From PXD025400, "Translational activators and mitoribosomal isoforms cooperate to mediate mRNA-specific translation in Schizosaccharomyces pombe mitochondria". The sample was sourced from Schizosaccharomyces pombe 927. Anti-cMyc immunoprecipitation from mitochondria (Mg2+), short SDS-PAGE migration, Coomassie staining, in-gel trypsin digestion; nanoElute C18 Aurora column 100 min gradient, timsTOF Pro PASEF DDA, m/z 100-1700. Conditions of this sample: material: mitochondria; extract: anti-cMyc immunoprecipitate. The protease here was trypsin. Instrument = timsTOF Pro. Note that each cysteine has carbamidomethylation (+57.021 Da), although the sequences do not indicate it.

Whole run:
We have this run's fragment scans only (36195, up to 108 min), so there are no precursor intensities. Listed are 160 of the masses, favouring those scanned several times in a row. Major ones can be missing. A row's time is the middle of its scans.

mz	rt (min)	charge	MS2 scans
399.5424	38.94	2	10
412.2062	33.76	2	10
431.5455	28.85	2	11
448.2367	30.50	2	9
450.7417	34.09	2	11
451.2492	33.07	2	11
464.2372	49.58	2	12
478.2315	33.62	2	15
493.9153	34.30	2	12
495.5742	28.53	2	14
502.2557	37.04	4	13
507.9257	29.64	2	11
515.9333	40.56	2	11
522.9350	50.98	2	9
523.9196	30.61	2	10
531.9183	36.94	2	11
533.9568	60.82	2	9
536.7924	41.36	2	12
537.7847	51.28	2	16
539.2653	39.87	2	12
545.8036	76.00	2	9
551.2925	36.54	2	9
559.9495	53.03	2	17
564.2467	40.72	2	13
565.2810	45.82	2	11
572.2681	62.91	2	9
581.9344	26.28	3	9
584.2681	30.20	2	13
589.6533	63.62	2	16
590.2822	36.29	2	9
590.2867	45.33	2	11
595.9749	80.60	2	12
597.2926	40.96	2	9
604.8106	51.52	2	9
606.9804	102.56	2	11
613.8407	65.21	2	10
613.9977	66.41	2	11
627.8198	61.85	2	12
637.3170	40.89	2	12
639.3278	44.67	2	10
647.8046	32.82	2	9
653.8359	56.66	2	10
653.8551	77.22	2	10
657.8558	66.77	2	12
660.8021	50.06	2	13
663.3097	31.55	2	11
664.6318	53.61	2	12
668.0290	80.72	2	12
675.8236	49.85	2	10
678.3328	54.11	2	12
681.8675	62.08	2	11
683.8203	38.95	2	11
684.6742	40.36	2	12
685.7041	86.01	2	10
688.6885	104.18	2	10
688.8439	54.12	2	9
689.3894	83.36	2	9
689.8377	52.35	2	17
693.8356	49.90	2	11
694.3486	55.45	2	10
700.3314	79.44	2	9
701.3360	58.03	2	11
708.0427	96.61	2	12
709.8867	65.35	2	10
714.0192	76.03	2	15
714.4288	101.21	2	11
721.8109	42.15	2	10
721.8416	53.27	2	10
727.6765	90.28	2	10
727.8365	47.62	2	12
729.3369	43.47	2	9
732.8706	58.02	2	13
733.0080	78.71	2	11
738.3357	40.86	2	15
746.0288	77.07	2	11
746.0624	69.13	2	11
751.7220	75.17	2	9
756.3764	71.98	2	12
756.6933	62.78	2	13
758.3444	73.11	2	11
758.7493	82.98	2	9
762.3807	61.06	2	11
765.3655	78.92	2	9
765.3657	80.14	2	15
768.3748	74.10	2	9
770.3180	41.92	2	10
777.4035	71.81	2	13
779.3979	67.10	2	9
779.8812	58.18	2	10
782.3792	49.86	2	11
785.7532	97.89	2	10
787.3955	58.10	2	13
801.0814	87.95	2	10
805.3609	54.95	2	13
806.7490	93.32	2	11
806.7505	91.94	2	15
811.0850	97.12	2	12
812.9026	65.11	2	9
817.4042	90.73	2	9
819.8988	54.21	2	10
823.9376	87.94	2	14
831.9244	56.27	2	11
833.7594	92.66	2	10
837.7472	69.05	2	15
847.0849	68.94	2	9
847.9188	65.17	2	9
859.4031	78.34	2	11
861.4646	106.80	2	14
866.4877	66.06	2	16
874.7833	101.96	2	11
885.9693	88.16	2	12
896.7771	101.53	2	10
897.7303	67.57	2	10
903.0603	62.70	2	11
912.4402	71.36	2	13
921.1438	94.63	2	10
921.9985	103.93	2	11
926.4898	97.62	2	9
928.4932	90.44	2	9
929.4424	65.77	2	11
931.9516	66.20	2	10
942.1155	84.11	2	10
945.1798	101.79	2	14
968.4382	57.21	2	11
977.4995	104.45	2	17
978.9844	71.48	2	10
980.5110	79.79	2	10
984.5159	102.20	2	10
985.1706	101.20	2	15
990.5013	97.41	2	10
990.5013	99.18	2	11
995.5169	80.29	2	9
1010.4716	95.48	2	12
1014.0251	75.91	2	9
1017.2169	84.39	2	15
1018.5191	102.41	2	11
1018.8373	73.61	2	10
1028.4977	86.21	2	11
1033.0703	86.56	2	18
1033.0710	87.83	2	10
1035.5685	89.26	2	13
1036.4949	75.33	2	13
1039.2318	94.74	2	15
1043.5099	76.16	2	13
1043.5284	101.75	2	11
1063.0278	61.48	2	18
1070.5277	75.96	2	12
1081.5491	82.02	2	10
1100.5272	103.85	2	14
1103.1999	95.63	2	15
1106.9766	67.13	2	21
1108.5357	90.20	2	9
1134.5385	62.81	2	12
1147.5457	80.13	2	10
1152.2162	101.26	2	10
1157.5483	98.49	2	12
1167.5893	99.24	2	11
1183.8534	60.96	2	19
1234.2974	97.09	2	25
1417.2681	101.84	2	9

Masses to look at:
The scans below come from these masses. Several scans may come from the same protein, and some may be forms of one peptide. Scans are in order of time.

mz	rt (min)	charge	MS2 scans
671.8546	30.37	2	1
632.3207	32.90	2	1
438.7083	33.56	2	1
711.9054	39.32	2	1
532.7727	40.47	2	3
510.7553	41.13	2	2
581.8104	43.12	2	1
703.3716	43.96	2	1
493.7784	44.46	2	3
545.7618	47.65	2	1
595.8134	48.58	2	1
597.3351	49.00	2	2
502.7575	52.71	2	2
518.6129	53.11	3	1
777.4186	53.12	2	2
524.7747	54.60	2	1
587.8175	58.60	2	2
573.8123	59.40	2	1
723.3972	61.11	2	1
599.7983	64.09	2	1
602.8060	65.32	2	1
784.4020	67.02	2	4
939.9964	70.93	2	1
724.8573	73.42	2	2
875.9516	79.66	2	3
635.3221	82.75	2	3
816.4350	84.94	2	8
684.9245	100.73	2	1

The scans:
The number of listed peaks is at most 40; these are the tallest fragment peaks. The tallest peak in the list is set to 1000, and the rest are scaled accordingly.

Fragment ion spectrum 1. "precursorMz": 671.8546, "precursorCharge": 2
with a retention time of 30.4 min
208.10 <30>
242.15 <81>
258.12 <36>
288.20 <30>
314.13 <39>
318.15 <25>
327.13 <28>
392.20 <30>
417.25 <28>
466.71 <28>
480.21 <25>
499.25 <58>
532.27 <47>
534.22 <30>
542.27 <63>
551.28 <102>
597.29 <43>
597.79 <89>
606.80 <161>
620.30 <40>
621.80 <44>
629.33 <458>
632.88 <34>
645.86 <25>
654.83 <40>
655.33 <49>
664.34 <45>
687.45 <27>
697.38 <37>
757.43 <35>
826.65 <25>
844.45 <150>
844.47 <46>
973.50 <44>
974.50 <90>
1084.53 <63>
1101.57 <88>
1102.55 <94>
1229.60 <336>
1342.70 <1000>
Peak annotations: y2 +LR at 288.20, y3 +E at 417.25, y4 +D at 532.27, y5 +P at 629.33, y6 +K at 757.43, y7 +S at 844.45, y8 +E at 973.50, y9 +Q at 1101.57, y9^2 at 551.28, y10 +Q at 1229.60, b2 +LQ at 242.15, b4 +QE at 499.25, y9-NH3 at 1084.53, y9-H2O^2 at 542.27, y10-NH3^2 at 606.80, p at 1342.70
Peptide call: LQQESKPDELR
ID confidence: confident, 99%
Close rivals: nothing close

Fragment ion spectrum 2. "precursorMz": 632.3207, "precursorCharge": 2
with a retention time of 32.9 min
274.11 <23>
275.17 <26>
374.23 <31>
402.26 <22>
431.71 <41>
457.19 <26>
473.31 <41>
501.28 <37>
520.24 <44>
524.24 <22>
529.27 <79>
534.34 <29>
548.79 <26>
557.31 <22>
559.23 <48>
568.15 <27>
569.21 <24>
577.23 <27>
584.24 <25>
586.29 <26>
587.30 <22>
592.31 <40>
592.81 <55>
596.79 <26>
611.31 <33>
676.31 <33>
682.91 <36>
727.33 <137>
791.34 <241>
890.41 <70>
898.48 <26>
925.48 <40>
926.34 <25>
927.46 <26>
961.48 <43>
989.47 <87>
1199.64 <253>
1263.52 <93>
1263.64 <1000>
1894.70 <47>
Peak annotations: y2 +QK at 275.17, y4 +VV at 473.31, b5 at 529.27, b6 +M(+15.99) at 676.31, b7 +D at 791.34, b8 +V at 890.41, b9 +V at 989.47, b9-CH4SO at 925.48, a5 at 501.28, a9 at 961.48, p at 1263.64
Peptide call: SRDAVM(+15.99)DVVQK
ID confidence: confident, 99%
Close rivals: nothing close

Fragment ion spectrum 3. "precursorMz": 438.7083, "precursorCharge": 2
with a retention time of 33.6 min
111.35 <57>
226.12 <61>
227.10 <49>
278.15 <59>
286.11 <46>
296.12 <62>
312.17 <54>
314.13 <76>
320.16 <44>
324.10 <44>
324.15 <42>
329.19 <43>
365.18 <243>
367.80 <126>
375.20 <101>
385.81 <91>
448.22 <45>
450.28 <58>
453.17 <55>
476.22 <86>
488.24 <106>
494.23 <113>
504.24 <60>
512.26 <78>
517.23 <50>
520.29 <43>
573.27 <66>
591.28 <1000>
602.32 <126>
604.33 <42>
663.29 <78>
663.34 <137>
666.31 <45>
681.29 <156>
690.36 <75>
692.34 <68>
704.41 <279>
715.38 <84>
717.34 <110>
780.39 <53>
Peak annotations: y2 +MK at 278.15, y3 +S at 365.18, y4 +E at 494.23, y5 +P at 591.28, y6 +V at 690.36, y4-H2O at 476.22, y5-H2O at 573.27, PES-H2O internal at 296.12, PES internal at 314.13
Peptide call: GEVPESMK
ID confidence: confident, 99%
Close rivals: nothing close

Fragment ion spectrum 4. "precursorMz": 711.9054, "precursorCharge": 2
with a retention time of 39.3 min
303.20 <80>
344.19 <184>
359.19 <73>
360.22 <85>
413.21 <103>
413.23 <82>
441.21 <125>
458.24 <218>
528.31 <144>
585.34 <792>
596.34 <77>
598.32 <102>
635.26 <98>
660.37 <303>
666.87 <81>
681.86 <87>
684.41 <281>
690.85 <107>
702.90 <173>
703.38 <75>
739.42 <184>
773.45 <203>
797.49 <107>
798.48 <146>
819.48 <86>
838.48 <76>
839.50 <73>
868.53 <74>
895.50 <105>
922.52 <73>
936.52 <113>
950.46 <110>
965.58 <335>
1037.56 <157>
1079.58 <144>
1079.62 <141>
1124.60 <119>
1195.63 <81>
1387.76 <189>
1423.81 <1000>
Peak annotations: y3 +VGK at 303.20, y4 +G at 360.22, y6 +PA at 528.31, y7 +G at 585.34, y8 +V at 684.41, y9 +L at 797.49, y10 +A at 868.53, y11 +P at 965.58, y12 +N at 1079.62, b3 +TKN at 344.19, b4 +N at 458.24, b7 +PAL at 739.42, b8 +V at 838.48, b9 +G at 895.50, b4-NH3 at 441.21, p-H2O^2 at 702.90
Peptide call: TKNNPALVGPAGVGK
ID confidence: confident, 99%
Close rivals: nothing close

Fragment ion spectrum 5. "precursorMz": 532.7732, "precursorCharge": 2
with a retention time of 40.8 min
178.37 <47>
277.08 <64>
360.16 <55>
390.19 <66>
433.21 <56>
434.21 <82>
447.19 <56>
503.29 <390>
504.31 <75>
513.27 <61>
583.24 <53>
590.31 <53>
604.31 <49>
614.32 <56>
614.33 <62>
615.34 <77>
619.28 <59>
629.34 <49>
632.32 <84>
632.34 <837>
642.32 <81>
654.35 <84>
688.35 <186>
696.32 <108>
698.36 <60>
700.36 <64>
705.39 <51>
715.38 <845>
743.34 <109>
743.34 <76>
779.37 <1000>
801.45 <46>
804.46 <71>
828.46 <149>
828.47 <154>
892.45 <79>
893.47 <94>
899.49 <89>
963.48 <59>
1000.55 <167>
Peak annotations: y5 at 503.29, y6 +E at 632.34, y7 +M(+15.99) at 779.37, y7^2 at 390.19, y8 +I at 892.45, y9 +A at 963.48, b4 at 433.21, b6 +EG at 619.28, y7-CH4SO at 715.38, y8-CH4SO at 828.46, y9-CH4SO at 899.49, IM(+15.99)EG internal at 447.19
Peptide call: TAIM(+15.99)EGLASR
ID confidence: confident, 99%
Close rivals: nothing close

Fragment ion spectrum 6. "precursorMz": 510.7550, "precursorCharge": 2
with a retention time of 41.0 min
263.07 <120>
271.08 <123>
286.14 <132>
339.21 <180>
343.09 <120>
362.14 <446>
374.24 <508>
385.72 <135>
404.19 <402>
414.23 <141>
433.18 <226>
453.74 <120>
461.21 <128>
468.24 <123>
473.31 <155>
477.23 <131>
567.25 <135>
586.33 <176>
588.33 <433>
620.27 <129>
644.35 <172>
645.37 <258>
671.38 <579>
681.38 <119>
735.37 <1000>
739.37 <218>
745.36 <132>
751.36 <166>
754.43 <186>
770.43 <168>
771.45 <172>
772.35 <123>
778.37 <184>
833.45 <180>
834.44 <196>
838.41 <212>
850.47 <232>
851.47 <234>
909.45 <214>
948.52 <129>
Against scan 2, this peptide measures about 243.13 Da lighter. Recurring here: that scan's y4. Moved by the same mass: that scan's b5 to 286.14 (b3 here), b6 to 433.18 (b4 here).
Peak annotations: y3 +VQK at 374.24, y4 +V at 473.31, y5 +D at 588.33, y6 +M(+15.99) at 735.37, y7 +V at 834.44, b3 +DAV at 286.14, b4 +M(+15.99) at 433.18, VM(+15.99)D internal at 362.14
Peptide call: DAVM(+15.99)DVVQK
ID confidence: confident, 99%
Close rivals: nothing close

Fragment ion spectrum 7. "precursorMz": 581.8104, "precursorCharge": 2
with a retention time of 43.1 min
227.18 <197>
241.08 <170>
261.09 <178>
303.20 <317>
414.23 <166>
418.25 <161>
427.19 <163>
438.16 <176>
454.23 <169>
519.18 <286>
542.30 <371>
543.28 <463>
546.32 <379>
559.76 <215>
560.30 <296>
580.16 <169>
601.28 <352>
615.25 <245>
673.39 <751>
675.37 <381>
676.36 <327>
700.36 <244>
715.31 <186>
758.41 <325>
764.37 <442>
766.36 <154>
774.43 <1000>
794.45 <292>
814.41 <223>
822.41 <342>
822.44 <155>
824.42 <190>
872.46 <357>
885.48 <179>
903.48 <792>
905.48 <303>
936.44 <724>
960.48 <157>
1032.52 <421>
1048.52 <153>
Peak annotations: y5 at 546.32, y6 +E at 675.37, y7 +M(+15.99) at 822.41, y8 +N at 936.44, b2 +LL at 227.18, y7-CH4SO at 758.41, y9-NH3 at 1032.52
Peptide call: LLNM(+15.99)EQTIGK
ID confidence: probable, 90%
Close rivals: nothing close

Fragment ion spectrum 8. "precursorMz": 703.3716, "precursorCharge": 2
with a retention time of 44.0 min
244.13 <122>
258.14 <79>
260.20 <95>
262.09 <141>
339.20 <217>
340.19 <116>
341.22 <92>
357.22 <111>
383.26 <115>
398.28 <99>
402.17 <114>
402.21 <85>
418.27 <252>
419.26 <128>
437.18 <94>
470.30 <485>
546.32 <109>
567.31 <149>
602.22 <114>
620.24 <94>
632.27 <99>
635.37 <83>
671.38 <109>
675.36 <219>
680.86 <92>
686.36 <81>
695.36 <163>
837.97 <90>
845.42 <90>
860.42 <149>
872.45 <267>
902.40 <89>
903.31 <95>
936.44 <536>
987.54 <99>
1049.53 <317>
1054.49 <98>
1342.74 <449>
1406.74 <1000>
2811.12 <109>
Compared with scan 7, this peptide measures about 243.12 Da heavier. Shared peaks include scan 7's y5, y6 and y8. Shifted by that mass: scan 7's b2 to 470.30 (b4 here).
Peak annotations: y4 at 418.27, y5 +Q at 546.32, y6 +E at 675.36, y8 +NM(+15.99) at 936.44, y9 +L at 1049.53, b2 +DK at 244.13, b3 +L at 357.22, b4 +L at 470.30, b7 +NM(+15.99)E at 860.42, y8-CH4SO at 872.45, b3-H2O at 339.20, b3-NH3 at 340.19, b5-NH3 at 567.31, LLN internal at 341.22
Peptide call: DKLLNM(+15.99)EQTIGK
ID confidence: confident, 99%
Close rivals: nothing close

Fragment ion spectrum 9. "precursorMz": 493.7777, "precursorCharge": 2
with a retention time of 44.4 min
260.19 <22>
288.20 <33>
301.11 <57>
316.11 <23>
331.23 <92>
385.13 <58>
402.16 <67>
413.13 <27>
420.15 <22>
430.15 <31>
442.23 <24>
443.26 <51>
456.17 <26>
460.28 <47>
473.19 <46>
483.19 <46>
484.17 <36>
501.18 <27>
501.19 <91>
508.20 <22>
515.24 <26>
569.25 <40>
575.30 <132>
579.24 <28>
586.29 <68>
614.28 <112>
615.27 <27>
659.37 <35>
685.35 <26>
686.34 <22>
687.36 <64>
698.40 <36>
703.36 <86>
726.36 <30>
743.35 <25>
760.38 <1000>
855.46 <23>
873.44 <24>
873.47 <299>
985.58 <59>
Peak annotations: y2 +LK at 260.19, y3 +A at 331.23, y4 +E at 460.28, y5 +D at 575.30, y6 +Q at 703.36, y7 +G at 760.38, y8 +I at 873.47, y6-H2O at 685.35, y6-NH3 at 686.34, y7-NH3 at 743.35, y8-H2O at 855.46, GQD internal at 301.11, GQDE internal at 430.15
Peptide call: IIGQDEALK
ID confidence: confident, 99%
Close rivals: nothing close

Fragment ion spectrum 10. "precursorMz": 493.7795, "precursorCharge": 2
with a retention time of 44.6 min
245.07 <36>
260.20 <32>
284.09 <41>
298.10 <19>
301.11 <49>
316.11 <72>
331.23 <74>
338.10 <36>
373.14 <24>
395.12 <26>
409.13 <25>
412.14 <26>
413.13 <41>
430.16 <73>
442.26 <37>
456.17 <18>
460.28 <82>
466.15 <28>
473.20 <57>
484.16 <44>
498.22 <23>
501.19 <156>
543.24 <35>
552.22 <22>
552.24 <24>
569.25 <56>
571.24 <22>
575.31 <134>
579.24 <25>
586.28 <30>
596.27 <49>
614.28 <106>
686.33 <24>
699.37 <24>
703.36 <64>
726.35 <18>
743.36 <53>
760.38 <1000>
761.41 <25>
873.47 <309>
The same precursor as scan 9 and at about the same time. The peaks in common include that scan's y2, y3, y4, y5, y6, y7 and y8.
Peak annotations: y2 +LK at 260.20, y3 +A at 331.23, y4 +E at 460.28, y5 +D at 575.31, y6 +Q at 703.36, y7 +G at 760.38, y8 +I at 873.47, y4-H2O at 442.26, y6-NH3 at 686.33, y7-NH3 at 743.36, DE internal at 245.07, GQD internal at 301.11, QDE internal at 373.14, GQDE internal at 430.16
Peptide call: IIGQDEALK
ID confidence: confident, 99%
Close rivals: nothing close

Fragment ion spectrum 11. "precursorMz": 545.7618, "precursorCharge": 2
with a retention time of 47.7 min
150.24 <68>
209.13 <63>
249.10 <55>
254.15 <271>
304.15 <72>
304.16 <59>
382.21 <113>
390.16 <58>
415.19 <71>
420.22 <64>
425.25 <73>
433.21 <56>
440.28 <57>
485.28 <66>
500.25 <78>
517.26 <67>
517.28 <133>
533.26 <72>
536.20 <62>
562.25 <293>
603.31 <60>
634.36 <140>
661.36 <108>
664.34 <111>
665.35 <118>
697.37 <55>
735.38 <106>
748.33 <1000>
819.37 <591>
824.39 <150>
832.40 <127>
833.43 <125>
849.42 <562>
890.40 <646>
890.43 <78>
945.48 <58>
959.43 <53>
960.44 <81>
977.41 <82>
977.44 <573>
Peak annotations: y2 +ER at 304.16, y3 +E at 433.21, y4 +E at 562.25, y5 +W at 748.33, y6 +A at 819.37, y7 +A at 890.40, y8 +S at 977.44, y3-H2O at 415.19, y8-H2O at 959.43, b3-H2O at 254.15
Peptide call: LSAAWEEER
ID confidence: confident, 99%
Close rivals: nothing close

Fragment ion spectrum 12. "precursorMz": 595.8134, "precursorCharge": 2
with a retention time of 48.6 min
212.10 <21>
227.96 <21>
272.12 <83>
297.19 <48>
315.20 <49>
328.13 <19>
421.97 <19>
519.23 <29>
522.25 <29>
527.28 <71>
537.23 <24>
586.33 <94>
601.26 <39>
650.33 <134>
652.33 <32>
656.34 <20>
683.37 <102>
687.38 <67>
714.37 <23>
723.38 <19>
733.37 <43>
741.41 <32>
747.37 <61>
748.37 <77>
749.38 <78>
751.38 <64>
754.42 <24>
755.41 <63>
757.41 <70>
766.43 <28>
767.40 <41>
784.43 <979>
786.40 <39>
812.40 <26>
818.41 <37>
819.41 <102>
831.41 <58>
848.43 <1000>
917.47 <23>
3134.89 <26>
Peak annotations: y5 at 650.33, y6 +T at 751.38, y7 +P at 848.43, y5-CH4SO at 586.33, y6-CH4SO at 687.38, y6-H2O at 733.37, y7-CH4SO at 784.43, y7-NH3 at 831.41, b3-H2O at 212.10, PTTNL internal at 527.28
Peptide call: ATGIPTTNLM(+15.99)R
ID confidence: probable, 90%
Close rivals: nothing close
Probably co-isolated: DGVVAPIQM(+15.99)DK (2+, m/z 594.80): b3 at 272.12, y4 at 537.23, y6 at 747.37, y7 at 818.41, y8 at 917.47

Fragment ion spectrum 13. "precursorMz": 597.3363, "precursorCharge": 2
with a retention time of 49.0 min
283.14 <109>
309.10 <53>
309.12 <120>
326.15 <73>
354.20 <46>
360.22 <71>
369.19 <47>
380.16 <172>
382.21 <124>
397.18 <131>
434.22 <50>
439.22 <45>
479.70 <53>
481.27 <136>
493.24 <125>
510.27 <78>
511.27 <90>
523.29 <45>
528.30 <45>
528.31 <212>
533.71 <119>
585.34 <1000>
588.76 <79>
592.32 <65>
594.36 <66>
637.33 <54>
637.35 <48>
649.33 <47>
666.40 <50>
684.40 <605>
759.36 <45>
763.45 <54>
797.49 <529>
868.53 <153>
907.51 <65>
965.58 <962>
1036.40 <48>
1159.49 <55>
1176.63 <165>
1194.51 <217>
Compared with scan 4, the neutral mass is about 229.14 Da lighter. Shared peaks include that scan's y4, y6, y7, y8, y9, y10 and y11. Shifted by that mass: that scan's b7 to 510.27 (b5 here).
Peak annotations: y4 at 360.22, y6 +PA at 528.31, y7 +G at 585.34, y8 +V at 684.40, y9 +L at 797.49, y10 +A at 868.53, y11 +P at 965.58, b3 +NNP at 326.15, b4 +A at 397.18, b5 +L at 510.27, b3-NH3 at 309.12, b4-NH3 at 380.16, b5-NH3 at 493.24, b7-NH3 at 649.33, a4 at 369.19, NPA internal at 283.14, PAGVG internal at 382.21
Peptide call: NNPALVGPAGVGK
ID confidence: confident, 99%
Close rivals: nothing close

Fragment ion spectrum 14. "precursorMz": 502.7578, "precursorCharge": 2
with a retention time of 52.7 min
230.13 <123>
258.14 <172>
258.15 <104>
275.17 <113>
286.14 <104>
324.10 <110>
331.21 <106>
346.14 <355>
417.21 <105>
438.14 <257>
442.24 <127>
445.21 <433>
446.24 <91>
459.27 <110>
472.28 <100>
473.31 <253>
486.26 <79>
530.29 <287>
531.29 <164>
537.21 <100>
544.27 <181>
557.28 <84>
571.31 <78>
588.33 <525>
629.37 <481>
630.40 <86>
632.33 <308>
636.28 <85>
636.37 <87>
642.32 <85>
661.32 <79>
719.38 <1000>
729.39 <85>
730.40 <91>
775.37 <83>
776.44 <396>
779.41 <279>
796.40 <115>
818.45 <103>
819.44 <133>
Against scan 6, this peptide measures about 15.99 Da lighter. Shared peaks include that scan's b3, y4 and y5. Shifted by that mass: scan 6's y6 to 719.38, y7 to 818.45.
Peak annotations: y2 +QK at 275.17, y4 +VV at 473.31, y5 +D at 588.33, y6 +M at 719.38, y7 +V at 818.45, b3 +DAV at 286.14, y5-NH3 at 571.31, a3 at 258.14, VMD internal at 346.14, VMDV internal at 445.21
Peptide call: DAVMDVVQK
ID confidence: confident, 99%
Close rivals: nothing close

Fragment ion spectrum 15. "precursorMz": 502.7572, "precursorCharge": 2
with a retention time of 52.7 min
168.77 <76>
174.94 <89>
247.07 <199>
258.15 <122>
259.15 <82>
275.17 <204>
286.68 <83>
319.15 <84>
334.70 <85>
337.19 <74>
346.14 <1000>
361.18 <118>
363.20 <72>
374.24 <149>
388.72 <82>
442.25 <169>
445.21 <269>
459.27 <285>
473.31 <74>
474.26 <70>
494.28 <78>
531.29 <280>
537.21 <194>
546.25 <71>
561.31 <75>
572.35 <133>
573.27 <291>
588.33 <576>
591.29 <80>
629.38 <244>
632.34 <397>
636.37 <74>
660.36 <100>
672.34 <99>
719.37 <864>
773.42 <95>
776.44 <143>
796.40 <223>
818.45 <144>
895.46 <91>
Same precursor as scan 14 and at about the same time. Recurring here: scan 14's y2, y4, y5, y6 and y7.
Peak annotations: y2 +QK at 275.17, y3 +V at 374.24, y4 +V at 473.31, y5 +D at 588.33, y6 +M at 719.37, y7 +V at 818.45, VMD internal at 346.14, VMDV internal at 445.21
Peptide call: DAVMDVVQK
ID confidence: confident, 99%
Close rivals: nothing close

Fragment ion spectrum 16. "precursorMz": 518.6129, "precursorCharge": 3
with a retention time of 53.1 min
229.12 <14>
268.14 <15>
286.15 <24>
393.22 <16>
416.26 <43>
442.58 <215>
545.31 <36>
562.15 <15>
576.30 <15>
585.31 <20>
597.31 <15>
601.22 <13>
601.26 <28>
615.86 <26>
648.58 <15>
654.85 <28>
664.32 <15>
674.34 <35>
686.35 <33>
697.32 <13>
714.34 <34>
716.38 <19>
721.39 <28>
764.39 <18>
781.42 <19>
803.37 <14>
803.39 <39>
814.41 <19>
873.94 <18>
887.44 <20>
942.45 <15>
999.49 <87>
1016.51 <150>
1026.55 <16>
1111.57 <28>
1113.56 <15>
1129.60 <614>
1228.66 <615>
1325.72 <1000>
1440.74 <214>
Peak annotations: y3 +IQR at 416.26, y4 +E at 545.31, y5 +E at 674.34, y6 +E at 803.39, y8 +GR at 1016.51, y9 +I at 1129.60, y10 +V at 1228.66, y11 +P at 1325.72, y11^3 at 442.58, y12 +D at 1440.74, b2 +LD at 229.12, y2-NH3 at 286.15, y7-NH3 at 942.45, y8-NH3 at 999.49, y9-H2O at 1111.57, y11-NH3^2 at 654.85
Peptide call: LDPVIGREEEIQR
ID confidence: confident, 99%
Close rivals: nothing close

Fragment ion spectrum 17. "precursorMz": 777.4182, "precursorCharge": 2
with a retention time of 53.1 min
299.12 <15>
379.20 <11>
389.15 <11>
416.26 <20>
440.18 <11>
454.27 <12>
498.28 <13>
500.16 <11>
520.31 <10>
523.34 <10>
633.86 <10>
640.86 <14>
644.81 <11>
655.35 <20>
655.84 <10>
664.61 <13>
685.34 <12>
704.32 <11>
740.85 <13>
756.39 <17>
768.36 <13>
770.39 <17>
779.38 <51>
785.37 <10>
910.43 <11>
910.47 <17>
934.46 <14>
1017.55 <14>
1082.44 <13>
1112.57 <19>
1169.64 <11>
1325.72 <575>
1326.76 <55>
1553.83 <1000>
Peak annotations: y3 +IQR at 416.26, y11 at 1325.72, y6-H2O at 785.37, y9-NH3 at 1112.57, b5-H2O at 520.31, p at 1553.83, PVIGR internal at 523.34
Peptide call: LDPVIGREEEIQR
ID confidence: possible, 60%
Close rivals: anything else, possible, 40%

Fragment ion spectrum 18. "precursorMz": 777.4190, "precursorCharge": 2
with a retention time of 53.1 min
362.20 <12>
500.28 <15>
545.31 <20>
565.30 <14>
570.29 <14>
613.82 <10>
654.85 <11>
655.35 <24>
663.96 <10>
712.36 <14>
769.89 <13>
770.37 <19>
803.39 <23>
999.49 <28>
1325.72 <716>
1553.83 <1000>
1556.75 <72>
The same neutral mass as scan 16, at another charge and at about the same time. The peaks in common include that scan's y4, y6 and y11.
Peak annotations: y4 at 545.31, y6 +EE at 803.39, y9^2 +IGR at 565.30, y11 +PV at 1325.72, y8-NH3 at 999.49, y11-NH3^2 at 654.85, y12-NH3^2 at 712.36, p at 1553.83
Peptide call: LDPVIGREEEIQR
ID confidence: probable, 90%
Close rivals: nothing close

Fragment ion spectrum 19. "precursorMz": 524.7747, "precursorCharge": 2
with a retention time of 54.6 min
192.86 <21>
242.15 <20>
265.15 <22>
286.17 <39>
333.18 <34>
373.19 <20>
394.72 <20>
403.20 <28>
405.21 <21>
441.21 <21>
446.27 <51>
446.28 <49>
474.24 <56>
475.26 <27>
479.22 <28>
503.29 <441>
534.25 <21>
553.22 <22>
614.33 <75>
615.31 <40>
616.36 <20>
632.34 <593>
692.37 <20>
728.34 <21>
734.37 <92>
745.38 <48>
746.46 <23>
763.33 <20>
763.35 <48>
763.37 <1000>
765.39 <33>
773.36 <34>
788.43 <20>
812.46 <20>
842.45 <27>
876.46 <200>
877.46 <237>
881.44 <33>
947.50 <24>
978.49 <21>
Relative to scan 5, the neutral mass is about 16.00 Da lighter. The peaks in common include that scan's y5 and y6. Shifted by that mass: that scan's y7 to 763.37, y8 to 876.46, y9 to 947.50.
Peak annotations: y3 +ASR at 333.18, y4 +L at 446.27, y5 +G at 503.29, y6 +E at 632.34, y7 +M at 763.37, y8 +I at 876.46, y9 +A at 947.50, b3 +TAI at 286.17, y6-H2O at 614.33, y6-NH3 at 615.31, y7-H2O at 745.38, y7-H2O^2 at 373.19
Peptide call: TAIMEGLASR
ID confidence: confident, 99%
Close rivals: nothing close

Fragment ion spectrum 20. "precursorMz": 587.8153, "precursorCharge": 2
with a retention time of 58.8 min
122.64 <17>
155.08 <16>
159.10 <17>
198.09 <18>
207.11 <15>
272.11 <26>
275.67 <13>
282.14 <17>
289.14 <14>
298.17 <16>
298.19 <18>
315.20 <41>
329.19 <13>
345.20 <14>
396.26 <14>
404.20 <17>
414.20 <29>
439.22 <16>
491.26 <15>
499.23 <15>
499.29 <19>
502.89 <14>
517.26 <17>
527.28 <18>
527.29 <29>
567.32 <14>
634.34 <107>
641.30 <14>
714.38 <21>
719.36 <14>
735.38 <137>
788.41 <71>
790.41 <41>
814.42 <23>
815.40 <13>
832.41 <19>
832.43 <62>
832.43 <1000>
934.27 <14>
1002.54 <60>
Compared with scan 12, this peptide measures about 16.00 Da lighter. Shifted by that mass: that scan's y5 to 634.34, y6 to 735.38, y7 to 832.43.
Peak annotations: y5 at 634.34, y6 +T at 735.38, y7 +P at 832.43, y9 +GI at 1002.54, y7-H2O at 814.42, y7-NH3 at 815.40, b2-H2O at 155.08, PTTN internal at 414.20
Peptide call: ATGIPTTNLMR
ID confidence: probable, 90%
Close rivals: nothing close

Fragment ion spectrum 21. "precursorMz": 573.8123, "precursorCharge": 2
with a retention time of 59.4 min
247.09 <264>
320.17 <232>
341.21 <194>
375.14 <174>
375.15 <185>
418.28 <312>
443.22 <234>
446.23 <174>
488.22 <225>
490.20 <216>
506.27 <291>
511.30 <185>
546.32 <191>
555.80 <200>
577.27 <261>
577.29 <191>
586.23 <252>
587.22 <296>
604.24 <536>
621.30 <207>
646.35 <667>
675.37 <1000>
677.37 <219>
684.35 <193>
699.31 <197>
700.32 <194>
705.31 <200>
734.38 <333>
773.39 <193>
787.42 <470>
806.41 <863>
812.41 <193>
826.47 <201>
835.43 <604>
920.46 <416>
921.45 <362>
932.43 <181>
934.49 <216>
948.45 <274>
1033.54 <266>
Compared with scan 7, this peptide measures about 16.00 Da lighter. Shared peaks include scan 7's y5 and y6. Shifted by that mass: scan 7's y7 to 806.41, y8 to 920.46.
Peak annotations: y5 at 546.32, y6 +E at 675.37, y7 +M at 806.41, y8 +N at 920.46, y9 +L at 1033.54, b3 +LLN at 341.21, b7-H2O at 812.41, NME internal at 375.14, MEQT internal at 490.20
Peptide call: LLNMEQTIGK
ID confidence: probable, 95%
Close rivals: nothing close

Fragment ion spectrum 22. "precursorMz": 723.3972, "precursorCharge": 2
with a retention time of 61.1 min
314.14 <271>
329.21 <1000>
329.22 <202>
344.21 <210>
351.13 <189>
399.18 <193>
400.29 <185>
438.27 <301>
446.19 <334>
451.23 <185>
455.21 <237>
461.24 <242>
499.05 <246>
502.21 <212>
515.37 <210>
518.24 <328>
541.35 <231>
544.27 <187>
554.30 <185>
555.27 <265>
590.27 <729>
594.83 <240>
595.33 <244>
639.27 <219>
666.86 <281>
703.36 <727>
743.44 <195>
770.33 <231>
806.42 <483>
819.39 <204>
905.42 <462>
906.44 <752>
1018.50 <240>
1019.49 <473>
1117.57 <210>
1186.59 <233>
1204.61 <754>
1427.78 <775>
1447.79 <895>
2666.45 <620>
Peak annotations: y5 at 461.24, y6 +E at 590.27, y7 +L at 703.36, y9 +SD at 905.42, y10 +L at 1018.50, y11 +V at 1117.57, y12 +S at 1204.61, y13^2 +K at 666.86, b3 +LKS at 329.21, b7 at 743.44, y12-H2O at 1186.59
Peptide call: LKSVLSDLEGAEGK
ID confidence: confident, 99%
Close rivals: nothing close

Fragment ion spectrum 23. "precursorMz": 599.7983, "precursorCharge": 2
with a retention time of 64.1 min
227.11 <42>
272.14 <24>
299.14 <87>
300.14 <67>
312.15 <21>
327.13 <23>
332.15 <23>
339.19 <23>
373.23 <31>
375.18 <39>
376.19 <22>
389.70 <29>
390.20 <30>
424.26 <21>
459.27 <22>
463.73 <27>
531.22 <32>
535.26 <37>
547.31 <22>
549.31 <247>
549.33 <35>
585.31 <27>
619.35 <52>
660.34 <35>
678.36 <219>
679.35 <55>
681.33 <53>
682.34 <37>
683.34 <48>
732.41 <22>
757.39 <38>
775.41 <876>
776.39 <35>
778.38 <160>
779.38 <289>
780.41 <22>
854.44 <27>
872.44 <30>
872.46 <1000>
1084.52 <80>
Peak annotations: y4 at 549.31, y5 +E at 678.36, y6 +P at 775.41, y7 +P at 872.46, b2 +YY at 327.13, y2-NH3 at 272.14, y6-H2O at 757.39, a2 at 299.14, EFL internal at 390.20
Peptide call: YYPPEFLNR
ID confidence: confident, 99%
Close rivals: nothing close

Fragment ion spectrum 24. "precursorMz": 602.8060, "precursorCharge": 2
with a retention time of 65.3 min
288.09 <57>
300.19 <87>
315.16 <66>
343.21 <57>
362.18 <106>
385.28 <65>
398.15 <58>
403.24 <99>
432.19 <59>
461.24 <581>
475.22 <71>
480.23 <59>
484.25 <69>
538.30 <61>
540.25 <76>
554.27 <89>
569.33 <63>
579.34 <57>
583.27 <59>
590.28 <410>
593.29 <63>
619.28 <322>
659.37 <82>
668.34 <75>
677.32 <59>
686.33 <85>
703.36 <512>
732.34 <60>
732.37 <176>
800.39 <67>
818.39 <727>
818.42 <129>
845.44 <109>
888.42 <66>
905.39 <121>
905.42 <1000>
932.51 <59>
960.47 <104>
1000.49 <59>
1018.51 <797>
Relative to scan 22, the neutral mass is about 241.18 Da lighter. The peaks in common include scan 22's y5, y6, y7, y9 and y10.
Peak annotations: y5 at 461.24, y6 +E at 590.28, y7 +L at 703.36, y8 +D at 818.39, y9 +S at 905.42, y10 +L at 1018.51, b3 +SVL at 300.19, y7-NH3 at 686.33, y8-H2O at 800.39, y10-H2O at 1000.49
Peptide call: SVLSDLEGAEGK
ID confidence: confident, 99%
Close rivals: nothing close

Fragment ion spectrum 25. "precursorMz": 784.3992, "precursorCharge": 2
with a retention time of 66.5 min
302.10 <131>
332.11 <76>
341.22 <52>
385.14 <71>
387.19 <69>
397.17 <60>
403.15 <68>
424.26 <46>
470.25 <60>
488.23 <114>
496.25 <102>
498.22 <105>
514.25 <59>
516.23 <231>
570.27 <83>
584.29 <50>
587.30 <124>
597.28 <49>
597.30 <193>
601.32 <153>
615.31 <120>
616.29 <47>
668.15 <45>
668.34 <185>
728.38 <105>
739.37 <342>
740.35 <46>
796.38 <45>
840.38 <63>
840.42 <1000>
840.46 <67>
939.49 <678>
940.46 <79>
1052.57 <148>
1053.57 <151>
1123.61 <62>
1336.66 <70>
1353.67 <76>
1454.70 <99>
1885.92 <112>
Peak annotations: y4 at 496.25, y5 +T at 597.30, y6 +A at 668.34, y7 +A at 739.37, y8 +T at 840.42, y9 +V at 939.49, y9^2 at 470.25, y10 +L at 1052.57, y11 +A at 1123.61, y13 +DD at 1353.67, y14 +T at 1454.70, b5 at 516.23, b7 +LV at 728.38, b5-H2O at 498.22, a5 at 488.23, DDA internal at 302.10, TDD internal at 332.11, TDDA internal at 403.15, y10 isotope at 1053.57
Peptide call: ITDDALVTAATYSAR
ID confidence: confident, 99%
Close rivals: nothing close

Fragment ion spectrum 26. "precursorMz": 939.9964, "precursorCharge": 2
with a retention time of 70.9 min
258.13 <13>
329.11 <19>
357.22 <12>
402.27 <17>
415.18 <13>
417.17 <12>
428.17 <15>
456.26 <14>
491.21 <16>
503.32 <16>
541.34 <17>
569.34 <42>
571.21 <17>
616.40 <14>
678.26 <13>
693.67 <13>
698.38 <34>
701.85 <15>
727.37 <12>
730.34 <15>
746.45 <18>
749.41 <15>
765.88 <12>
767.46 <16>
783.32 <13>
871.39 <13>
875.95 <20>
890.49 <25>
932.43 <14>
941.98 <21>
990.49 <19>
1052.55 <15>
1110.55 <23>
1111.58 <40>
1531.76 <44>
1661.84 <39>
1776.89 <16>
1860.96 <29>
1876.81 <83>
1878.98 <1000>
Peak annotations: y4 at 402.27, y5 +T at 503.32, y6 +L at 616.40, y10 at 1052.55, y17^2 at 875.95, b5 at 456.26, b6 +L at 569.34, b7 +E at 698.38, b9 +EY at 990.49, b16 at 1661.84, b15-H2O^2 at 765.88, p at 1878.98
Peptide call: KQGAALEEYGTDLTALAK
ID confidence: confident, 99%
Close rivals: nothing close

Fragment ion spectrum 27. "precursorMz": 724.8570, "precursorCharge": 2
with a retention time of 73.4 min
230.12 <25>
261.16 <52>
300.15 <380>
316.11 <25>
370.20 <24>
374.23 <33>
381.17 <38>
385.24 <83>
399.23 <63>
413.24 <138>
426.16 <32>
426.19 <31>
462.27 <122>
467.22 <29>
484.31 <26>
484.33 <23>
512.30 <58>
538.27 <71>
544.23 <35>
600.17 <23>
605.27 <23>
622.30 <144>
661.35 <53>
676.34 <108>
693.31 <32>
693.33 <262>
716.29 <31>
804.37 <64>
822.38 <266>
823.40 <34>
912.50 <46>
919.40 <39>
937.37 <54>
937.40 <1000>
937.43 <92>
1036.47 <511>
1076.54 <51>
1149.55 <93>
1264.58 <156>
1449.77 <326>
Peak annotations: y4 at 462.27, y5 +C at 622.30, y6 +A at 693.33, y7 +E at 822.38, y8 +D at 937.40, y9 +V at 1036.47, y10 +L at 1149.55, y11 +D at 1264.58, b3 +AID at 300.15, b4 +L at 413.24, b5 +V at 512.30, y5-NH3 at 605.27, y7-H2O at 804.37, y8-H2O at 919.40, a4 at 385.24, a5 at 484.31, DEA internal at 316.11
Peptide call: AIDLVDEACSSLR
ID confidence: confident, 99%
Close rivals: nothing close

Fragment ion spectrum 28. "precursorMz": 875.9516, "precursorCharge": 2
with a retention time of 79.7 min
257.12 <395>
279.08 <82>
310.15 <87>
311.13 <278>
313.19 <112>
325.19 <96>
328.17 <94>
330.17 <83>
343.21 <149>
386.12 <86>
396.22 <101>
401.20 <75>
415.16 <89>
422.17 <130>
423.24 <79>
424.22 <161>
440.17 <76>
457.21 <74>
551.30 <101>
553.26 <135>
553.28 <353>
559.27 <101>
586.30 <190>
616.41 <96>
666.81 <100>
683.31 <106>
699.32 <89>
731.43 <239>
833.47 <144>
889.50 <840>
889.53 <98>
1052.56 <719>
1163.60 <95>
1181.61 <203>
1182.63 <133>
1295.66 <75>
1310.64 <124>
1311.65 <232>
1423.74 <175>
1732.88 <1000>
Against scan 26, the neutral mass is about 128.09 Da lighter. The peaks in common include that scan's y6 and y10. Moved by the same mass: that scan's b5 to 328.17 (b4 here).
Peak annotations: y6 at 616.41, y7 +D at 731.43, y9 +GT at 889.50, y10 +Y at 1052.56, y11 +E at 1181.61, y12 +E at 1310.64, y13 +L at 1423.74, b3 +QGA at 257.12, b4 +A at 328.17, b7 +LEE at 699.32, y11-H2O at 1163.60, b4-H2O at 310.15, b4-NH3 at 311.13, b5-H2O at 423.24, b5-NH3 at 424.22, b6-NH3 at 553.26, GAAL internal at 313.19, TDL internal at 330.17, DLTA internal at 401.20
Peptide call: QGAALEEYGTDLTALAK
ID confidence: confident, 99%
Close rivals: nothing close

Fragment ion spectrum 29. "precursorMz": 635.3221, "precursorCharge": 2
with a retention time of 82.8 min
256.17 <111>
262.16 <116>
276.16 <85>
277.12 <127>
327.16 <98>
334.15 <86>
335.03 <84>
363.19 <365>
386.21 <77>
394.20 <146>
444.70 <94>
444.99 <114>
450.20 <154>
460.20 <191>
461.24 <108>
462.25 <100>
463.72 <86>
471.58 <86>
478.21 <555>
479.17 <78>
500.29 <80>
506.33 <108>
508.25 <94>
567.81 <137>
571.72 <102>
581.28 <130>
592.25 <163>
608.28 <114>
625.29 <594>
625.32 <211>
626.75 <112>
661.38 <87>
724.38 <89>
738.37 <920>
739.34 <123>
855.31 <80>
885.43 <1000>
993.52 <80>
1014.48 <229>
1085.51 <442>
Peak annotations: y3 +TDK at 363.19, y4 +D at 478.21, y5 +F at 625.29, y6 +L at 738.37, y7 +F at 885.43, y8 +E at 1014.48, y9 +A at 1085.51, b3 +ALA at 256.17, y4-H2O at 460.20, EF internal at 277.12, LAEF internal at 461.24
Peptide call: ALAEFLFDTDK
ID confidence: confident, 99%
Close rivals: nothing close

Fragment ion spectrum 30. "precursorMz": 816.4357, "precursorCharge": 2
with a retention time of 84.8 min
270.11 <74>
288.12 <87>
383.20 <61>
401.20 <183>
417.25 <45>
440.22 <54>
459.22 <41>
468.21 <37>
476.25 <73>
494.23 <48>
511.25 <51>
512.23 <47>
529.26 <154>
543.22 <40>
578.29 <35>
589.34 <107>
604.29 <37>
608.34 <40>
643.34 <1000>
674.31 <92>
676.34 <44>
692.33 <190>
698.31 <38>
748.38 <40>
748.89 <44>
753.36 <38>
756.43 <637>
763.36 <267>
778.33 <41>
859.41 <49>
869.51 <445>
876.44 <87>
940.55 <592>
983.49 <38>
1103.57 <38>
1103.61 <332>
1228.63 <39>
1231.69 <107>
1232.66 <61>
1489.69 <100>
Peak annotations: y3 +LER at 417.25, y5 +PE at 643.34, y6 +I at 756.43, y7 +I at 869.51, y8 +A at 940.55, y9 +Y at 1103.61, b3 +ASE at 288.12, b4 +L at 401.20, b5 +Q at 529.26, b6 +Y at 692.33, b7 +A at 763.36, b8 +I at 876.44, b3-H2O at 270.11, b4-H2O at 383.20, b5-H2O at 511.25, b5-NH3 at 512.23, b6-H2O at 674.31, b8-NH3 at 859.41, LQYA internal at 476.25
Peptide call: ASELQYAIIPELER
ID confidence: confident, 99%
Close rivals: nothing close

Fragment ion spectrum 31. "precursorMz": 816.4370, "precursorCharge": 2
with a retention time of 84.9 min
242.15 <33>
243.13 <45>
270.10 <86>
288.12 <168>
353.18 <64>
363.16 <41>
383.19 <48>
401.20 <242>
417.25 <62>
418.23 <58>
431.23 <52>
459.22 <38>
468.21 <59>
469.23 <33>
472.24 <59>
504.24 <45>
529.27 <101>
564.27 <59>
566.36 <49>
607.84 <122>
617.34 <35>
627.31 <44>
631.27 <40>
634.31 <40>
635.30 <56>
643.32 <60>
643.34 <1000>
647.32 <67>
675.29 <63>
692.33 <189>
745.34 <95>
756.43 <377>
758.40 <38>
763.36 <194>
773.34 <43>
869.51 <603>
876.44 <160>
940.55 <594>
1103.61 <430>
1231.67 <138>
The same precursor as scan 30 and at about the same time. Shared peaks include that scan's b7, b8, y3, y5, y6, y7, y8 and y9.
Peak annotations: y3 +LER at 417.25, y5 +PE at 643.34, y6 +I at 756.43, y7 +I at 869.51, y8 +A at 940.55, y9 +Y at 1103.61, y10 +Q at 1231.67, b3 +ASE at 288.12, b4 +L at 401.20, b5 +Q at 529.27, b6 +Y at 692.33, b7 +A at 763.36, b8 +I at 876.44, b4-H2O at 383.19, b7-H2O at 745.34, LQ internal at 242.15, EL internal at 243.13, QYA internal at 363.16
Peptide call: ASELQYAIIPELER
ID confidence: confident, 99%
Close rivals: nothing close

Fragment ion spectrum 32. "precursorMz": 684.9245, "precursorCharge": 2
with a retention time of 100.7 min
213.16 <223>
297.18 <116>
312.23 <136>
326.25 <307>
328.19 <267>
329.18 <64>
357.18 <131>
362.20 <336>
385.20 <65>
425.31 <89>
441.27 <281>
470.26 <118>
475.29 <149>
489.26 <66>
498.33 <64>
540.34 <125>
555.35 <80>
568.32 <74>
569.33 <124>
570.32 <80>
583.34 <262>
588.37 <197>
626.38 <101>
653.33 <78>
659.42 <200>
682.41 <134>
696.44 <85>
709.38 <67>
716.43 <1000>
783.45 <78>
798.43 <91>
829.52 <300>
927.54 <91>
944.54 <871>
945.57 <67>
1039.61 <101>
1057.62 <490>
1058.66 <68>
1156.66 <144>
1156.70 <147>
Peak annotations: y4 at 362.20, y5 +I at 475.29, y6 +L at 588.37, y7 +A at 659.42, y8 +G at 716.43, y9 +L at 829.52, y10 +D at 944.54, y11 +L at 1057.62, y12 +V at 1156.70, b2 +VI at 213.16, b3 +V at 312.23, b4 +L at 425.31, b5 +D at 540.34, y11-H2O at 1039.61, IVL internal at 326.25, VLD internal at 328.19, ISGA internal at 329.18, DLGA internal at 357.18, IVLD internal at 441.27
Peptide call: VIVLDLGALISGAK
ID confidence: confident, 99%
Close rivals: nothing close

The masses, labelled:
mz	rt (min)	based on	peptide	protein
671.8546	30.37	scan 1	LQQESKPDELR	hsp78
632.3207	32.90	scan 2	SRDAVM(+15.99)DVVQK	hsp78
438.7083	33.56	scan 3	GEVPESMK	hsp78
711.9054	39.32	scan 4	TKNNPALVGPAGVGK	hsp78
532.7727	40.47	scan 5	TAIM(+15.99)EGLASR	hsp78
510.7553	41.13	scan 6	DAVM(+15.99)DVVQK	hsp78
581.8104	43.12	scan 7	LLNM(+15.99)EQTIGK	hsp78
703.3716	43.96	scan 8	DKLLNM(+15.99)EQTIGK	hsp78
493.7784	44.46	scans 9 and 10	IIGQDEALK	hsp78
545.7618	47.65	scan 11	LSAAWEEER	hsp78
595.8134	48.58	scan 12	ATGIPTTNLM(+15.99)R	hsp78
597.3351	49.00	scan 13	NNPALVGPAGVGK	hsp78
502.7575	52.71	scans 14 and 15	DAVMDVVQK	hsp78
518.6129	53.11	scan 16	LDPVIGREEEIQR	hsp78
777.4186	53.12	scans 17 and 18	LDPVIGREEEIQR	hsp78
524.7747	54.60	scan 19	TAIMEGLASR	hsp78
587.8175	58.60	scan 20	ATGIPTTNLMR	hsp78
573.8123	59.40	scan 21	LLNMEQTIGK	hsp78
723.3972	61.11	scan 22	LKSVLSDLEGAEGK	hsp78
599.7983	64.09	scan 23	YYPPEFLNR	hsp78
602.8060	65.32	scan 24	SVLSDLEGAEGK	hsp78
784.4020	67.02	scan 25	ITDDALVTAATYSAR	hsp78
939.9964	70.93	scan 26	KQGAALEEYGTDLTALAK	hsp78
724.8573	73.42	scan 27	AIDLVDEACSSLR	hsp78
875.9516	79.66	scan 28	QGAALEEYGTDLTALAK	hsp78
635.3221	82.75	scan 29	ALAEFLFDTDK	hsp78
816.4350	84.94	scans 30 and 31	ASELQYAIIPELER	hsp78
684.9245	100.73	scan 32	VIVLDLGALISGAK	hsp78

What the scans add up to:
- Scans 1, 2, 3, 4, 5, 6, 7, 8, 9, 10, 11, 12, 13, 14, 15, 16, 18, 19, 20, 21, 22, 23, 24, 25, 26, 27, 28, 29, 30, 31 and 32: 23 peptides of Heat shock protein 78, mitochondrial (hsp78, O74402). These scans cover residues 89-106, 110-122, 131-155, 159-166, 170-183, 192-205, 298-312, 323-346, 391-399, 431-444, 477-487, 491-502, 504-512, 551-561 and 671-690 of its 803 residues. Scan 17 may belong here too.